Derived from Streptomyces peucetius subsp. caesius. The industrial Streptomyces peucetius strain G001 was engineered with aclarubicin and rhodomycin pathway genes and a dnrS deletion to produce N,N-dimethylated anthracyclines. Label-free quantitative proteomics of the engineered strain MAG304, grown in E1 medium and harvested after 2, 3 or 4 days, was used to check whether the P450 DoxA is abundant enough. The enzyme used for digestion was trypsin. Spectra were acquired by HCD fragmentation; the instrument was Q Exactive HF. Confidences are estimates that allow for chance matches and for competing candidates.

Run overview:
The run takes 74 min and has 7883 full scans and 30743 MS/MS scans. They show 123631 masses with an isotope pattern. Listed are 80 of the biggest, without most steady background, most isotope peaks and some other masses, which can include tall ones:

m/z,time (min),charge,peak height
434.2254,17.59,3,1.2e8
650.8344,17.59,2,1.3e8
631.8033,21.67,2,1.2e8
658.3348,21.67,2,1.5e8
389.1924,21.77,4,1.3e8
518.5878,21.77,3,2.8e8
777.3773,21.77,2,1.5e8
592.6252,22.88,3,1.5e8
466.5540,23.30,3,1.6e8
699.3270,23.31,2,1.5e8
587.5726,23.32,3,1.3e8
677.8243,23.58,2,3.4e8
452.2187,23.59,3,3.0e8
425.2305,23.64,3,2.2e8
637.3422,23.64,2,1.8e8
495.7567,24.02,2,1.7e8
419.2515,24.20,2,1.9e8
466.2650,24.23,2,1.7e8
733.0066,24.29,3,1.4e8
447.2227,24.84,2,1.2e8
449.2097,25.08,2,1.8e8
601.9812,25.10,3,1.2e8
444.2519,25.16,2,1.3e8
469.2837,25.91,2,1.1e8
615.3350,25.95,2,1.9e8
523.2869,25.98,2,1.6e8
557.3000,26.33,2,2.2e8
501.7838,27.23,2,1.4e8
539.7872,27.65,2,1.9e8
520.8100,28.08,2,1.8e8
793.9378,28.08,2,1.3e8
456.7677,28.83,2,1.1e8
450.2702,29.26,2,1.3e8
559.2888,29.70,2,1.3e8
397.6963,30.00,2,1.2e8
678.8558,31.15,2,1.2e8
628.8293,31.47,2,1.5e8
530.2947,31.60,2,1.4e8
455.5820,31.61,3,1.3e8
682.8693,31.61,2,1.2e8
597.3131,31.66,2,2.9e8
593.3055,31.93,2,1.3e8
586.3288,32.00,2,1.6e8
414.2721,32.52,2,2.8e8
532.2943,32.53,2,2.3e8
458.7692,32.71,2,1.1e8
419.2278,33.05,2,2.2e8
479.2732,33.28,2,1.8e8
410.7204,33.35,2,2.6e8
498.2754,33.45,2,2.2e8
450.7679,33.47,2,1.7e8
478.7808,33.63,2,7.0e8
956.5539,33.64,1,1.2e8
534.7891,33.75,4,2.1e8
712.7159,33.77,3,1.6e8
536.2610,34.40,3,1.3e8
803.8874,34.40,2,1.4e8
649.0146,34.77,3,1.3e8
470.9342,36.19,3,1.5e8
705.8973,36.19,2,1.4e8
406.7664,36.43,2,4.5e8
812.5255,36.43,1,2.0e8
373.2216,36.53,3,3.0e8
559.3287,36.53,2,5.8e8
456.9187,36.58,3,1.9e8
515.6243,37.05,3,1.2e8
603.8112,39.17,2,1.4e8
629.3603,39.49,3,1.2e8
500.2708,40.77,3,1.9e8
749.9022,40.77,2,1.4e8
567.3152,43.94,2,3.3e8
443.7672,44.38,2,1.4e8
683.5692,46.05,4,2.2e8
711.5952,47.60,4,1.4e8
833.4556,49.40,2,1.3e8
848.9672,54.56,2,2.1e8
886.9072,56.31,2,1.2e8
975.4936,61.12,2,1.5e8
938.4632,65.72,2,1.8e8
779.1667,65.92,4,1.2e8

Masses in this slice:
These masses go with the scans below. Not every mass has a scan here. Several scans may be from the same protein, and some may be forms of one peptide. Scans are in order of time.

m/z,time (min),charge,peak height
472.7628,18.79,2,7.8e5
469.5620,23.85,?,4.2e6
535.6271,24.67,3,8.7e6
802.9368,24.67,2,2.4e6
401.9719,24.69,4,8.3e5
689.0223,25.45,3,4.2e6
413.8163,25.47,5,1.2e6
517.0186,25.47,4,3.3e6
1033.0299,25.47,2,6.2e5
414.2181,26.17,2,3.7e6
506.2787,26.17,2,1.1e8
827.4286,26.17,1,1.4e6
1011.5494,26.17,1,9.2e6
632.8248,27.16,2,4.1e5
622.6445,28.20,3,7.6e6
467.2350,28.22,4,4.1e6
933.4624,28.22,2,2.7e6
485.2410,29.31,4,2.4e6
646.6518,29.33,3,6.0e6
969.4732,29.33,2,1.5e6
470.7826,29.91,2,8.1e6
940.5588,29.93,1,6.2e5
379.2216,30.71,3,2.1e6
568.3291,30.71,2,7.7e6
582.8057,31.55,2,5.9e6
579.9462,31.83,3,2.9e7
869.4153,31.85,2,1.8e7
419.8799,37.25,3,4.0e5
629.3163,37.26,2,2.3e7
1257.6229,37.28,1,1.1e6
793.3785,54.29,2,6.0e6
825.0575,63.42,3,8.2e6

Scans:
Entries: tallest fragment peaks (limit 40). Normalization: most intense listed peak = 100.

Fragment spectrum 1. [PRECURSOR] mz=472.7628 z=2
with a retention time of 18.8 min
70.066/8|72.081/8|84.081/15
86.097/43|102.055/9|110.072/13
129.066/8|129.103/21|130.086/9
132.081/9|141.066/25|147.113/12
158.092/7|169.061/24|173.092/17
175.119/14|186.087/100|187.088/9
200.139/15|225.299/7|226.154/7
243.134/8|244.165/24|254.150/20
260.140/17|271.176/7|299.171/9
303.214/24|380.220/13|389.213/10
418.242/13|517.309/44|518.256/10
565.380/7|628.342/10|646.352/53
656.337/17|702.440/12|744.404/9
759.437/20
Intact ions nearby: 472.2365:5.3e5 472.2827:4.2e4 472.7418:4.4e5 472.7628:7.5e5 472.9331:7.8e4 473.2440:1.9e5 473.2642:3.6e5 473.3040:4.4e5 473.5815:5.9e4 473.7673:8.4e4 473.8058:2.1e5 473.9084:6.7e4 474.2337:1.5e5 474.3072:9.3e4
ID: ANIEVDRK, 0.99
Source protein: Large ribosomal subunit protein bL20 (rplT, A0ABY6I2H7)
Ions assigned: 72.081 [imm. V]; 84.081 [imm. K-NH3]; 86.097 [imm. L/I]; 102.055 [imm. E]; 129.103 [y(1)-H2O]; 130.086 [y(1)-NH3]; 147.113 [y(1)]; 158.092 [a(2)]; 169.061 [b(2)-NH3]; 186.087 [b(2)]; 187.088 [b(2) 13C]; 243.134 [internal-IE]; 271.176 [a(3)]; 299.171 [b(3)]; 303.214 [y(2)]; 380.220 [y(6)++]; 418.242 [y(3)]; 517.309 [y(4)]; 628.342 [y(5)-H2O]; 646.352 [y(5)]; 759.437 [y(6)]

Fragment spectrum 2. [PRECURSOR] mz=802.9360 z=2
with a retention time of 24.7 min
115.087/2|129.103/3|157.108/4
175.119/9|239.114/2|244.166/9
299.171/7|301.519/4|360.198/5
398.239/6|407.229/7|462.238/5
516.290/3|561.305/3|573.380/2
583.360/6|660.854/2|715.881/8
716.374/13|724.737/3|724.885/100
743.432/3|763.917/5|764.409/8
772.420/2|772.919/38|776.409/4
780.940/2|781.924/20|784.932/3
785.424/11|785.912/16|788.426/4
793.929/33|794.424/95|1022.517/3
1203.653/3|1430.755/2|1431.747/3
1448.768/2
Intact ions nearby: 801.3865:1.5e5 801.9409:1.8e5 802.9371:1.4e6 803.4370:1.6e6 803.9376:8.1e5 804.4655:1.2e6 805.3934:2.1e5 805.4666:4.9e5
ID: RAILEQASGYRGQR, 0.90
Source protein: Large ribosomal subunit protein bL20 (rplT, A0ABY6I2H7)
Ions assigned: 157.108 [y(1)-H2O]; 175.119 [y(1)]; 360.198 [y(3)]; 583.360 [b(5)]; 715.881 [b(13)++]; 716.374 [y(13)-NH3++]; 724.885 [y(13)++]; 793.929 [precursor-H2O++]; 794.424 [precursor-NH3++]; 1022.517 [y(9)]; 1430.755 [b(13)]; 1431.747 [y(13)-NH3]; 1448.768 [y(13)]

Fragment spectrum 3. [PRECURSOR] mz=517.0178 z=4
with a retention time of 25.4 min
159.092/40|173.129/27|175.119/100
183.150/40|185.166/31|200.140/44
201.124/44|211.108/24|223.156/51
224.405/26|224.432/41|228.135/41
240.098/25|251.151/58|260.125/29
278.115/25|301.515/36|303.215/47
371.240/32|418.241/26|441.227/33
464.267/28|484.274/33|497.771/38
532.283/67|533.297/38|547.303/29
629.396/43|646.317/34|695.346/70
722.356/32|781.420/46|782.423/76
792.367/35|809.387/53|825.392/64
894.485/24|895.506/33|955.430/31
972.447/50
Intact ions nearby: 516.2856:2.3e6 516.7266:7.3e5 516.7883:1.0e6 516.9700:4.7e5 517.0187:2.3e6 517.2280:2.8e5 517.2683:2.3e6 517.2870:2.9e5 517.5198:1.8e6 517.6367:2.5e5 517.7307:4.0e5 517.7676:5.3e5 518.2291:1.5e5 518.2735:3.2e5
ID: AKEQVTHSLVYNYNDRK, 0.99
Source protein: Large ribosomal subunit protein bL20 (rplT, A0ABY6I2H7)
Ions assigned: 200.140 [b(2)]; 303.215 [y(2)]; 418.241 [y(3)]; 441.227 [b(8)++]; 497.771 [b(9)++]; 532.283 [y(4)]; 547.303 [b(10)++]; 695.346 [y(5)]; 792.367 [y(6)-NH3]; 809.387 [y(6)]; 955.430 [y(7)-NH3]; 972.447 [y(7)]

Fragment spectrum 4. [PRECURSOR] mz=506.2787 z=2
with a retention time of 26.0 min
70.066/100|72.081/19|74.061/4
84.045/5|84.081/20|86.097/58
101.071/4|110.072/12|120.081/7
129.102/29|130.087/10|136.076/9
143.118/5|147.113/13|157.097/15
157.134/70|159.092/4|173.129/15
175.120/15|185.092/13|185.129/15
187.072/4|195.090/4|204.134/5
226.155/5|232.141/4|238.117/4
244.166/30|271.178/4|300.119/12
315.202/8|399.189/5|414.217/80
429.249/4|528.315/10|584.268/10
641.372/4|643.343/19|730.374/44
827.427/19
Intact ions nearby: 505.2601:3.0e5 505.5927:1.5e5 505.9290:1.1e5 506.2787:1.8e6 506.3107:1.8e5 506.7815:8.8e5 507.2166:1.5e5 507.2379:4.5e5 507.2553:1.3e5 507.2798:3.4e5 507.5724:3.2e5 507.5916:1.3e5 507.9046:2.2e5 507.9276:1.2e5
ID: ALPSDVNAPK, 0.99
Source protein: Large ribosomal subunit protein bL20 (rplT, A0ABY6I2H7)
Ions assigned: 70.066 [imm. P]; 72.081 [imm. V]; 84.081 [imm. K-NH3]; 86.097 [imm. L/I]; 129.102 [y(1)-H2O]; 130.087 [y(1)-NH3]; 147.113 [y(1)]; 157.097 [internal-PS-CO]; 157.134 [a(2)]; 185.092 [internal-PS]; 185.129 [b(2)]; 226.155 [y(2)-H2O]; 244.166 [y(2)]; 300.119 [internal-PSD]; 315.202 [y(3)]; 399.189 [internal-PSDV]; 414.217 [y(8)++]; 429.249 [y(4)]; 528.315 [y(5)]; 584.268 [internal-PSDVNA]; 643.343 [y(6)]; 730.374 [y(7)]; 827.427 [y(8)]

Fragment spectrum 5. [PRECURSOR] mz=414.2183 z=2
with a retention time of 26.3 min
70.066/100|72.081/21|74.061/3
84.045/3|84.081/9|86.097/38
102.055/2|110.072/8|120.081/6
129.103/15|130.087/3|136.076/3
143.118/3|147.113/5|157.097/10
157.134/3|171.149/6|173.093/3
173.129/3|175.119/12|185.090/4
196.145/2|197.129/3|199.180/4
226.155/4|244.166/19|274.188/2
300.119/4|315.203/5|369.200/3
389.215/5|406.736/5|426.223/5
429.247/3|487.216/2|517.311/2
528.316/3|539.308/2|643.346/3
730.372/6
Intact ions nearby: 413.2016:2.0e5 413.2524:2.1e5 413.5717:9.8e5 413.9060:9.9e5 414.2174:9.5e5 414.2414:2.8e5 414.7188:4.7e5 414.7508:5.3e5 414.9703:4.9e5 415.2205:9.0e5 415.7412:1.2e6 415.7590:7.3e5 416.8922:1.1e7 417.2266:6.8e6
Relative to scan 4, the neutral mass is about 184.12 Da lighter. The two peak together, so the shorter may have broken off the longer in the ion source. Recurring here: that scan's y(1), y(2), y(3), y(4), y(5), y(6) and y(7).
ID: PSDVNAPK, 0.99
Source protein: Large ribosomal subunit protein bL20 (rplT, A0ABY6I2H7)
Ions assigned: 70.066 [imm. P]; 72.081 [imm. V]; 84.081 [imm. K-NH3]; 129.103 [y(1)-H2O]; 130.087 [y(1)-NH3]; 147.113 [y(1)]; 157.097 [a(2)]; 185.090 [b(2)]; 226.155 [y(2)-H2O]; 244.166 [y(2)]; 300.119 [b(3)]; 315.203 [y(3)]; 429.247 [y(4)]; 528.316 [y(5)]; 643.346 [y(6)]; 730.372 [y(7)]

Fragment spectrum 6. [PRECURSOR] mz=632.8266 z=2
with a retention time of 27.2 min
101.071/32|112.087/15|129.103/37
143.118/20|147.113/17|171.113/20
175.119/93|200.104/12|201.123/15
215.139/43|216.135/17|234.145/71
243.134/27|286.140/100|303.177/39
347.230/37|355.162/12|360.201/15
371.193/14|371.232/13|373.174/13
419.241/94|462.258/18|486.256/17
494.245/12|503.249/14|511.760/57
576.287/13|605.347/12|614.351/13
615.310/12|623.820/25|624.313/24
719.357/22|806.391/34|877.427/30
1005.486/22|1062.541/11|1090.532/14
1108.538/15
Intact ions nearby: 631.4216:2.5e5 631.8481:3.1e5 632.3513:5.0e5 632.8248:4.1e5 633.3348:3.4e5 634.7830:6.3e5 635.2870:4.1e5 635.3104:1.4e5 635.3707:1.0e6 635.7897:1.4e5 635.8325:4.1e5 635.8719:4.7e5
Relative to scan 2, the neutral mass is about 340.22 Da lighter. Recurring here: that scan's y(1) and y(3). Moved by the same mass: scan 2's b(5) to 243.134 (b(2) here), b(13) to 1090.532 (b(10) here).
ID: LEQASGYRGQR, 0.99
Source protein: Large ribosomal subunit protein bL20 (rplT, A0ABY6I2H7)
Ions assigned: 101.071 [imm. Q]; 112.087 [imm. R-NH3]; 175.119 [y(1)]; 200.104 [internal-QA]; 215.139 [a(2)]; 243.134 [b(2)]; 303.177 [y(2)]; 360.201 [y(3)]; 371.193 [b(3)]; 503.249 [y(9)-NH3++]; 511.760 [y(9)++]; 576.287 [y(10)++]; 623.820 [precursor-H2O++]; 624.313 [precursor-NH3++]; 719.357 [y(6)-NH3]; 806.391 [y(7)-NH3]; 877.427 [y(8)-NH3]; 1005.486 [y(9)-NH3]; 1062.541 [a(10)]; 1090.532 [b(10)]

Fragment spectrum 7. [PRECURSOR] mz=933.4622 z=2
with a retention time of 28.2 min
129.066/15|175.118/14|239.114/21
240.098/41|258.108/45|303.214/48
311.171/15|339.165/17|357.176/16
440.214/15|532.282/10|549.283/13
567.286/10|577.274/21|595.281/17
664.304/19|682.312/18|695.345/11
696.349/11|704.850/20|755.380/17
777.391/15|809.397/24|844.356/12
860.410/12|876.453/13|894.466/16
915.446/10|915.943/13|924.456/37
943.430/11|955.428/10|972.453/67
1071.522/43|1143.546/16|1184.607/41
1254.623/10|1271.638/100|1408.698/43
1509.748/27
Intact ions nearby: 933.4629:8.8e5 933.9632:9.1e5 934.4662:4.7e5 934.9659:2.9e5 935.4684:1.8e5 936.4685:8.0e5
Against scan 3, this peptide measures about 199.13 Da lighter. Shared peaks include that scan's y(2), y(4), y(5), y(6) and y(7).
ID: EQVTHSLVYNYNDRK, 0.99
Source protein: Large ribosomal subunit protein bL20 (rplT, A0ABY6I2H7)
Ions assigned: 239.114 [internal-TH]; 240.098 [b(2)-H2O]; 258.108 [b(2)]; 303.214 [y(2)]; 339.165 [b(3)-H2O]; 357.176 [b(3)]; 440.214 [b(4)-H2O]; 532.282 [y(4)]; 567.286 [a(5)]; 577.274 [b(5)-H2O]; 595.281 [b(5)]; 664.304 [b(6)-H2O]; 682.312 [b(6)]; 695.345 [y(5)]; 696.349 [y(11)-NH3++]; 704.850 [y(11)++]; 755.380 [y(12)++]; 777.391 [b(7)-H2O]; 809.397 [y(6)]; 860.410 [b(14)++]; 876.453 [b(8)-H2O]; 894.466 [b(8)]; 924.456 [precursor-H2O++]; 955.428 [y(7)-NH3]; 972.453 [y(7)]; 1071.522 [y(8)]; 1184.607 [y(9)]; 1254.623 [y(10)-NH3]; 1271.638 [y(10)]; 1408.698 [y(11)]; 1509.748 [y(12)]

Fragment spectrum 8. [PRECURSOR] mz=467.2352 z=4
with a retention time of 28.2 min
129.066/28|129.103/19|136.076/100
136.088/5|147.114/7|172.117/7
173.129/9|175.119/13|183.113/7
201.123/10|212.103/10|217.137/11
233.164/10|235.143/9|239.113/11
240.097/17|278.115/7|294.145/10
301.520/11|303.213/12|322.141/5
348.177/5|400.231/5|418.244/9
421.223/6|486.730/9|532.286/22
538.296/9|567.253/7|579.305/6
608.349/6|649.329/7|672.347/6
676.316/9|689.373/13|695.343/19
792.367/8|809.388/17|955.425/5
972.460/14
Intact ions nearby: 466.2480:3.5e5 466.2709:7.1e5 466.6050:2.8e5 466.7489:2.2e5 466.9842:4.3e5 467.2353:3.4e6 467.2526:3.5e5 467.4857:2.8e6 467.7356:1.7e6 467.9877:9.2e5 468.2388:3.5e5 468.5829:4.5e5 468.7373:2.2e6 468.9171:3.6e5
Same neutral mass as scan 7, in a different charge state and at about the same time. Recurring here: that scan's y(2), y(4), y(5), y(6) and y(7).
ID: EQVTHSLVYNYNDRK, 0.99
Source protein: Large ribosomal subunit protein bL20 (rplT, A0ABY6I2H7)
Ions assigned: 129.103 [y(1)-H2O]; 136.076 [imm. Y]; 147.114 [y(1)]; 173.129 [internal-VT-CO]; 183.113 [internal-VT-H2O]; 201.123 [internal-VT]; 239.113 [internal-TH]; 240.097 [b(2)-H2O]; 278.115 [internal-YN]; 303.213 [y(2)]; 348.177 [y(5)++]; 400.231 [y(3)-H2O]; 418.244 [y(3)]; 486.730 [y(7)++]; 532.286 [y(4)]; 695.343 [y(5)]; 792.367 [y(6)-NH3]; 809.388 [y(6)]; 955.425 [y(7)-NH3]; 972.460 [y(7)]

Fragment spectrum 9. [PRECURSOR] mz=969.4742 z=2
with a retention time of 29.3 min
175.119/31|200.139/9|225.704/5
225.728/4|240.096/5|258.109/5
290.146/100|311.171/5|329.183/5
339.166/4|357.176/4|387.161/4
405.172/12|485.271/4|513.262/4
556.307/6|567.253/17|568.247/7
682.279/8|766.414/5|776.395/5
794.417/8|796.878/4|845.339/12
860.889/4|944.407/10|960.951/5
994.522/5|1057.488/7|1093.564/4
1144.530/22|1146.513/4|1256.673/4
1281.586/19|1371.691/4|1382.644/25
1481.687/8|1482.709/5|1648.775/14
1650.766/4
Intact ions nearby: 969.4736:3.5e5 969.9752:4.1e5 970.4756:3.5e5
Compared with scan 3, this peptide measures about 127.11 Da lighter. Shared peaks include that scan's b(2). Shifted by that mass: scan 3's y(4) to 405.172 (y(3) here), y(5) to 568.247 (y(4) here), y(6) to 682.279 (y(5) here), y(7) to 845.339 (y(6) here).
ID: AKEQVTHSLVYNYN[Deamidated]DR, 0.60 / AKEQVTHSLVYN[Deamidated]YNDR, 0.35
The fragments leave the site open.
Source protein: Large ribosomal subunit protein bL20 (rplT, A0ABY6I2H7)
Ions assigned for the first candidate: 175.119 [y(1)]; 200.139 [b(2)]; 240.096 [internal-EQ-H2O]; 258.109 [internal-EQ]; 290.146 [y(2)]; 311.171 [b(3)-H2O]; 329.183 [b(3)]; 339.166 [internal-EQV-H2O]; 357.176 [internal-EQV]; 387.161 [y(3)-H2O]; 405.172 [y(3)]; 485.271 [internal-KEQV]; 556.307 [b(5)]; 568.247 [y(4)]; 682.279 [y(5)]; 776.395 [b(7)-H2O]; 794.417 [b(7)]; 796.878 [y(13)-NH3++]; 845.339 [y(6)]; 860.889 [y(14)-H2O++]; 944.407 [y(7)]; 960.951 [precursor-NH3++]; 994.522 [b(9)]; 1057.488 [y(8)]; 1144.530 [y(9)]; 1256.673 [b(11)]; 1281.586 [y(10)]; 1382.644 [y(11)]; 1481.687 [y(12)]; 1648.775 [b(14)]

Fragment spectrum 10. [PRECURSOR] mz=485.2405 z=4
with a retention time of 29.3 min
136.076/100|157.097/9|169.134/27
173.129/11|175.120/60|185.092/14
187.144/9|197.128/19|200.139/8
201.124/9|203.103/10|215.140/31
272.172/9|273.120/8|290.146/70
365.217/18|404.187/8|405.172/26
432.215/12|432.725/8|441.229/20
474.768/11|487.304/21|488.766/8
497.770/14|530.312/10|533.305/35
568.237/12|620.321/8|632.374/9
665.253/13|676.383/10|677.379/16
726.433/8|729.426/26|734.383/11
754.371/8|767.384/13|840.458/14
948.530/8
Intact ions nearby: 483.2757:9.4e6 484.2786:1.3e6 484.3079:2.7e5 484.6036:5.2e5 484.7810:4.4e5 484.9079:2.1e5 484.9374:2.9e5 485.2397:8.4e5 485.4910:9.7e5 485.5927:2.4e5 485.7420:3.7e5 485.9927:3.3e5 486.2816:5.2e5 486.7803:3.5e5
Relative to scan 3, this peptide measures about 127.11 Da lighter. Recurring here: that scan's b(2), b(8)++ and b(9)++. Shifted by that mass: that scan's y(4) to 405.172 (y(3) here), y(5) to 568.237 (y(4) here).
ID: AKEQVTHSLVYNYN[Deamidated]DR, 0.90
Source protein: Large ribosomal subunit protein bL20 (rplT, A0ABY6I2H7)
Ions assigned: 136.076 [imm. Y]; 173.129 [internal-VT-CO]; 175.120 [y(1)]; 200.139 [b(2)]; 201.124 [internal-VT]; 273.120 [y(2)-NH3]; 290.146 [y(2)]; 405.172 [y(3)]; 432.215 [b(8)-H2O++]; 441.229 [b(8)++]; 488.766 [b(9)-H2O++]; 497.770 [b(9)++]; 568.237 [y(4)]; 620.321 [b(11)-NH3++]; 665.253 [y(5)-NH3]; 767.384 [b(13)++]

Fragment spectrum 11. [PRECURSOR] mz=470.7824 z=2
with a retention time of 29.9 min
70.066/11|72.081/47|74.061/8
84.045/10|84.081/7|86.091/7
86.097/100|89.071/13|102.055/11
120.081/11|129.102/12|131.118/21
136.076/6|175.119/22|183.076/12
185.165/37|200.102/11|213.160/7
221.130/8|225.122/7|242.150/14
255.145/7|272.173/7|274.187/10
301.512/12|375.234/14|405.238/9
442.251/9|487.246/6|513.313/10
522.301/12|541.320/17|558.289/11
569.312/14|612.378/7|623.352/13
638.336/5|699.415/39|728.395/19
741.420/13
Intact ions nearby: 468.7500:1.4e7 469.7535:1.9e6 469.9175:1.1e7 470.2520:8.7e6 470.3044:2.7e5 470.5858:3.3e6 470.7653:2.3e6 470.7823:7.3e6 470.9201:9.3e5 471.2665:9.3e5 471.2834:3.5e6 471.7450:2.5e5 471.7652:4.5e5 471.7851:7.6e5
ID: IQSVLQPR, 0.98
Ions assigned: 70.066 [imm. P]; 72.081 [imm. V]; 84.045 [imm. Q-NH3]; 86.097 [imm. L/I]; 175.119 [y(1)]; 185.165 [internal-VL-CO]; 213.160 [internal-VL]; 225.122 [b(2)-NH3]; 242.150 [b(2)]; 255.145 [y(2)-NH3]; 272.173 [y(2)]; 405.238 [y(7)-H2O++]; 513.313 [y(4)]; 612.378 [y(5)]; 699.415 [y(6)]

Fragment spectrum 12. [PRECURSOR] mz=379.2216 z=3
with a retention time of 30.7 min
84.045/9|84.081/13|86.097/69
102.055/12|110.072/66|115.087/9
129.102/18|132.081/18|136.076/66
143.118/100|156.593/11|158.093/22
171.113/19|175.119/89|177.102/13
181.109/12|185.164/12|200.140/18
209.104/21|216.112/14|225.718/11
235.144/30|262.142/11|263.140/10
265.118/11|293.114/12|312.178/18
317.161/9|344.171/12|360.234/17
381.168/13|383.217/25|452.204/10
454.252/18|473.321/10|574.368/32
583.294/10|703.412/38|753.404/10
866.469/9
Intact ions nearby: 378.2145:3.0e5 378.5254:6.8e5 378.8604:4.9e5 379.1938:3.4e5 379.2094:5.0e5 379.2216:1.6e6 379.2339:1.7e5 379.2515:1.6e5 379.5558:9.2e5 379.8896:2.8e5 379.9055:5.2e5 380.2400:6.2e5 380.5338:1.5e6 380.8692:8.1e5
ID: GIVYETIGKR, 0.99
Source protein: ATP synthase subunit a (atpB, A0ABY6IEW8)
Ions assigned: 84.045 [imm. E-H2O]; 84.081 [imm. K-NH3]; 86.097 [imm. L/I]; 102.055 [imm. E]; 136.076 [imm. Y]; 143.118 [a(2)]; 158.093 [y(1)-NH3]; 171.113 [b(2)]; 175.119 [y(1)]; 235.144 [internal-VY-CO]; 263.140 [internal-VY]; 265.118 [internal-YE-CO]; 293.114 [internal-YE]; 360.234 [y(3)]; 473.321 [y(4)]; 574.368 [y(5)]; 703.412 [y(6)]; 866.469 [y(7)]

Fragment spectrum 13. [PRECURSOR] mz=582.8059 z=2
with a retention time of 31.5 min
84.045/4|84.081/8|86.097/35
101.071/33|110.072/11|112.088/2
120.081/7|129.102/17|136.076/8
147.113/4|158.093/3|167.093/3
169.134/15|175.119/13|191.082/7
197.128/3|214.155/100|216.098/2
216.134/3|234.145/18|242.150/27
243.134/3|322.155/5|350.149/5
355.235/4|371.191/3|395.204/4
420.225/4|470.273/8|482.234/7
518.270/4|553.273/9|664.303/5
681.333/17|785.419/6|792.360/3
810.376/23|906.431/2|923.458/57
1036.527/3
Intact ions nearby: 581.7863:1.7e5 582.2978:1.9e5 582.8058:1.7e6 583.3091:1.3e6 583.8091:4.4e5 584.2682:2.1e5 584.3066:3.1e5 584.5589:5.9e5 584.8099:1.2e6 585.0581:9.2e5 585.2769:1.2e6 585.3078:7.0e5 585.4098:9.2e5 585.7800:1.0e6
ID: [Carbamidomethyl]-AILEQASGYR, 0.70
Source protein: Large ribosomal subunit protein bL20 (rplT, A0ABY6I2H7), if the peptide is right
Ions assigned: 84.045 [imm. E-H2O]; 86.097 [imm. L/I]; 101.071 [a(1)]; 112.088 [imm. R-NH3]; 136.076 [imm. Y]; 158.093 [y(1)-NH3]; 175.119 [y(1)]; 214.155 [a(2)]; 216.098 [internal-ASG]; 242.150 [b(2)]; 243.134 [internal-LE]; 355.235 [b(3)]; 371.191 [internal-LEQ]; 395.204 [y(3)]; 482.234 [y(4)]; 553.273 [y(5)]; 664.303 [y(6)-NH3]; 681.333 [y(6)]; 792.360 [y(7)-H2O]; 810.376 [y(7)]; 906.431 [y(8)-NH3]; 923.458 [y(8)]

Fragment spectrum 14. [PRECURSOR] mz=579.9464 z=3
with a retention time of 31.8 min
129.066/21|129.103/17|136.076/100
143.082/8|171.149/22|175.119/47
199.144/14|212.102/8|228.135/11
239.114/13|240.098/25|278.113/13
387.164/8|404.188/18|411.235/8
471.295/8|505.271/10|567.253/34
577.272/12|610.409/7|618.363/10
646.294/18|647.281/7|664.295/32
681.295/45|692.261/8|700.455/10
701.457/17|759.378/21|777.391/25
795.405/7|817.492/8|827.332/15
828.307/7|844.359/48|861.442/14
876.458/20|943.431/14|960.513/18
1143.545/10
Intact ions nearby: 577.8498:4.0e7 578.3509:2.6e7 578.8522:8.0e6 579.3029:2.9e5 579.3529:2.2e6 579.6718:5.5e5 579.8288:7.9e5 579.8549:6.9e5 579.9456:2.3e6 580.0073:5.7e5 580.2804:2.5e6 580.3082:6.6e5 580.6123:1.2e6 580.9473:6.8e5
Against scan 7, the neutral mass is about 128.09 Da lighter. Shifted by that mass: that scan's y(2) to 175.119 (y(1) here), y(4) to 404.188 (y(3) here), y(5) to 567.253 (y(4) here), y(6) to 681.295 (y(5) here), y(7) to 844.359 (y(6) here).
ID: EQVTHSLVYNYNDR, 0.99
Source protein: Large ribosomal subunit protein bL20 (rplT, A0ABY6I2H7)
Ions assigned: 136.076 [imm. Y]; 175.119 [y(1)]; 228.135 [internal-QV]; 239.114 [internal-TH]; 240.098 [b(2)-H2O]; 278.113 [internal-YN]; 387.164 [y(3)-NH3]; 404.188 [y(3)]; 567.253 [y(4)]; 577.272 [b(5)-H2O]; 681.295 [y(5)]; 777.391 [b(7)-H2O]; 795.405 [b(7)]; 827.332 [y(6)-NH3]; 844.359 [y(6)]; 876.458 [b(8)-H2O]; 943.431 [y(7)]; 1143.545 [y(9)]

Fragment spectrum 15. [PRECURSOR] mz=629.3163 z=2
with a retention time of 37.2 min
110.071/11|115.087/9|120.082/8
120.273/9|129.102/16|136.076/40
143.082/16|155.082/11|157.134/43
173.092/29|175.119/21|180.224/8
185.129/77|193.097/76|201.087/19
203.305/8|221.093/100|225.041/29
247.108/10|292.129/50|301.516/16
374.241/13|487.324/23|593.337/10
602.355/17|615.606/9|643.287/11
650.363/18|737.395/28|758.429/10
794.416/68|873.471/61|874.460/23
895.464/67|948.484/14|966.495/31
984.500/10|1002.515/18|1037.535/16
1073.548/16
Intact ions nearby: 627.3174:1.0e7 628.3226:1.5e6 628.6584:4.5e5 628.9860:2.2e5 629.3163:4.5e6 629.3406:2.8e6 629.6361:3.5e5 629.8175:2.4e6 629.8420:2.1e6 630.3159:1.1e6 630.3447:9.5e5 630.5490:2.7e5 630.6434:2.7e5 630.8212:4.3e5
ID: GYAATGSGSIFAR, 0.99
Ions assigned: 115.087 [internal-AA-CO]; 120.082 [imm. F]; 136.076 [imm. Y]; 143.082 [internal-AA]; 155.082 [internal-AT-H2O]; 173.092 [internal-AT]; 175.119 [y(1)]; 193.097 [a(2)]; 221.093 [b(2)]; 292.129 [b(3)]; 593.337 [y(5)]; 650.363 [y(6)]; 737.395 [y(7)]; 794.416 [y(8)]; 895.464 [y(9)]; 948.484 [y(10)-H2O]; 966.495 [y(10)]; 1037.535 [y(11)]

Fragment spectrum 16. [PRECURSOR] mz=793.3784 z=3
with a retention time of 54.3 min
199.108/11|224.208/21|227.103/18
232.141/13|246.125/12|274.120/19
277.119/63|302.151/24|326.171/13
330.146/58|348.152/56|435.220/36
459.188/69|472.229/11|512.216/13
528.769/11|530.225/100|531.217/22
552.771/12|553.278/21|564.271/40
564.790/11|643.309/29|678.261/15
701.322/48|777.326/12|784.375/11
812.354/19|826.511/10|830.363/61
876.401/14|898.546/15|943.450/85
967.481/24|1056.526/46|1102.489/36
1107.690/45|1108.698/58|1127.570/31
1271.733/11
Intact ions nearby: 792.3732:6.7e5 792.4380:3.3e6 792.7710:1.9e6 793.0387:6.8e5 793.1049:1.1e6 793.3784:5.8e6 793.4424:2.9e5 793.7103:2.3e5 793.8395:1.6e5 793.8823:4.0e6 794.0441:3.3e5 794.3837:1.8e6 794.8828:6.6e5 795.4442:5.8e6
ID: SWLETSGVNSLTPEVVC[Carbamidomethyl]GNDGR via the M+1 peak, 0.90
Ions assigned: 232.141 [y(2)]; 246.125 [a(2)]; 274.120 [b(2)]; 330.146 [y(3)-NH3]; 678.261 [y(6)]; 777.326 [y(7)]; 876.401 [y(8)]; 1102.489 [y(10)]

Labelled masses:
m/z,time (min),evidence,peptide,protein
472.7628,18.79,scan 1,ANIEVDRK,rplT
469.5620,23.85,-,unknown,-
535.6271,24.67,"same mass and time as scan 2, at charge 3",RAILEQASGYRGQR,rplT
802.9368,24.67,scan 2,RAILEQASGYRGQR,rplT
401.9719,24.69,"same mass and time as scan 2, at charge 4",RAILEQASGYRGQR,rplT
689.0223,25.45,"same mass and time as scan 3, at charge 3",AKEQVTHSLVYNYNDRK,rplT
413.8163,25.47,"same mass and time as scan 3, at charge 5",AKEQVTHSLVYNYNDRK,rplT
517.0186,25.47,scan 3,AKEQVTHSLVYNYNDRK,rplT
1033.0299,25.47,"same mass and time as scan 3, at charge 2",AKEQVTHSLVYNYNDRK,rplT
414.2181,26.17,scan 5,PSDVNAPK,rplT
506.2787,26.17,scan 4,ALPSDVNAPK,rplT
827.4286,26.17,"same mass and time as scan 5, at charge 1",PSDVNAPK,rplT
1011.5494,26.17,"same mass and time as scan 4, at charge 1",ALPSDVNAPK,rplT
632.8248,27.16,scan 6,LEQASGYRGQR,rplT
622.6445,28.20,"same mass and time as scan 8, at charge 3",EQVTHSLVYNYNDRK,rplT
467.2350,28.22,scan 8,EQVTHSLVYNYNDRK,rplT
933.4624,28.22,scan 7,EQVTHSLVYNYNDRK,rplT
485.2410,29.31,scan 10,AKEQVTHSLVYNYN[Deamidated]DR,rplT
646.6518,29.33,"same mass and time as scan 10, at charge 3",AKEQVTHSLVYNYN[Deamidated]DR,rplT
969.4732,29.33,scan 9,AKEQVTHSLVYNYN[Deamidated]DR (site uncertain),rplT
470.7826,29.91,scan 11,IQSVLQPR,-
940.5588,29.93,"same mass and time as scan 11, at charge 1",IQSVLQPR,-
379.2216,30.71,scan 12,GIVYETIGKR,atpB
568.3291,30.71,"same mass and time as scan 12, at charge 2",GIVYETIGKR,atpB
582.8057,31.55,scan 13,[Carbamidomethyl]-AILEQASGYR (uncertain),"rplT, if the peptide is right"
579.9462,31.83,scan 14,EQVTHSLVYNYNDR,rplT
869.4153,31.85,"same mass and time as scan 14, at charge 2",EQVTHSLVYNYNDR,rplT
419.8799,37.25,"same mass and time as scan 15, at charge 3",GYAATGSGSIFAR,-
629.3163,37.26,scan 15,GYAATGSGSIFAR,-
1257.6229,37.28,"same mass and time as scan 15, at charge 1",GYAATGSGSIFAR,-
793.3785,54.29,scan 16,SWLETSGVNSLTPEVVC[Carbamidomethyl]GNDGR via the M+1 peak,-
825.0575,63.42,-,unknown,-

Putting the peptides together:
- Scans 1, 2, 3, 4, 5, 6, 7, 8, 9, 10 and 14: 9 peptides of Large ribosomal subunit protein bL20 (rplT, A0ABY6I2H7). These scans cover residues 15-28, 35-51, 86-93 and 116-125 of its 127 residues. Scan 13 may belong here too.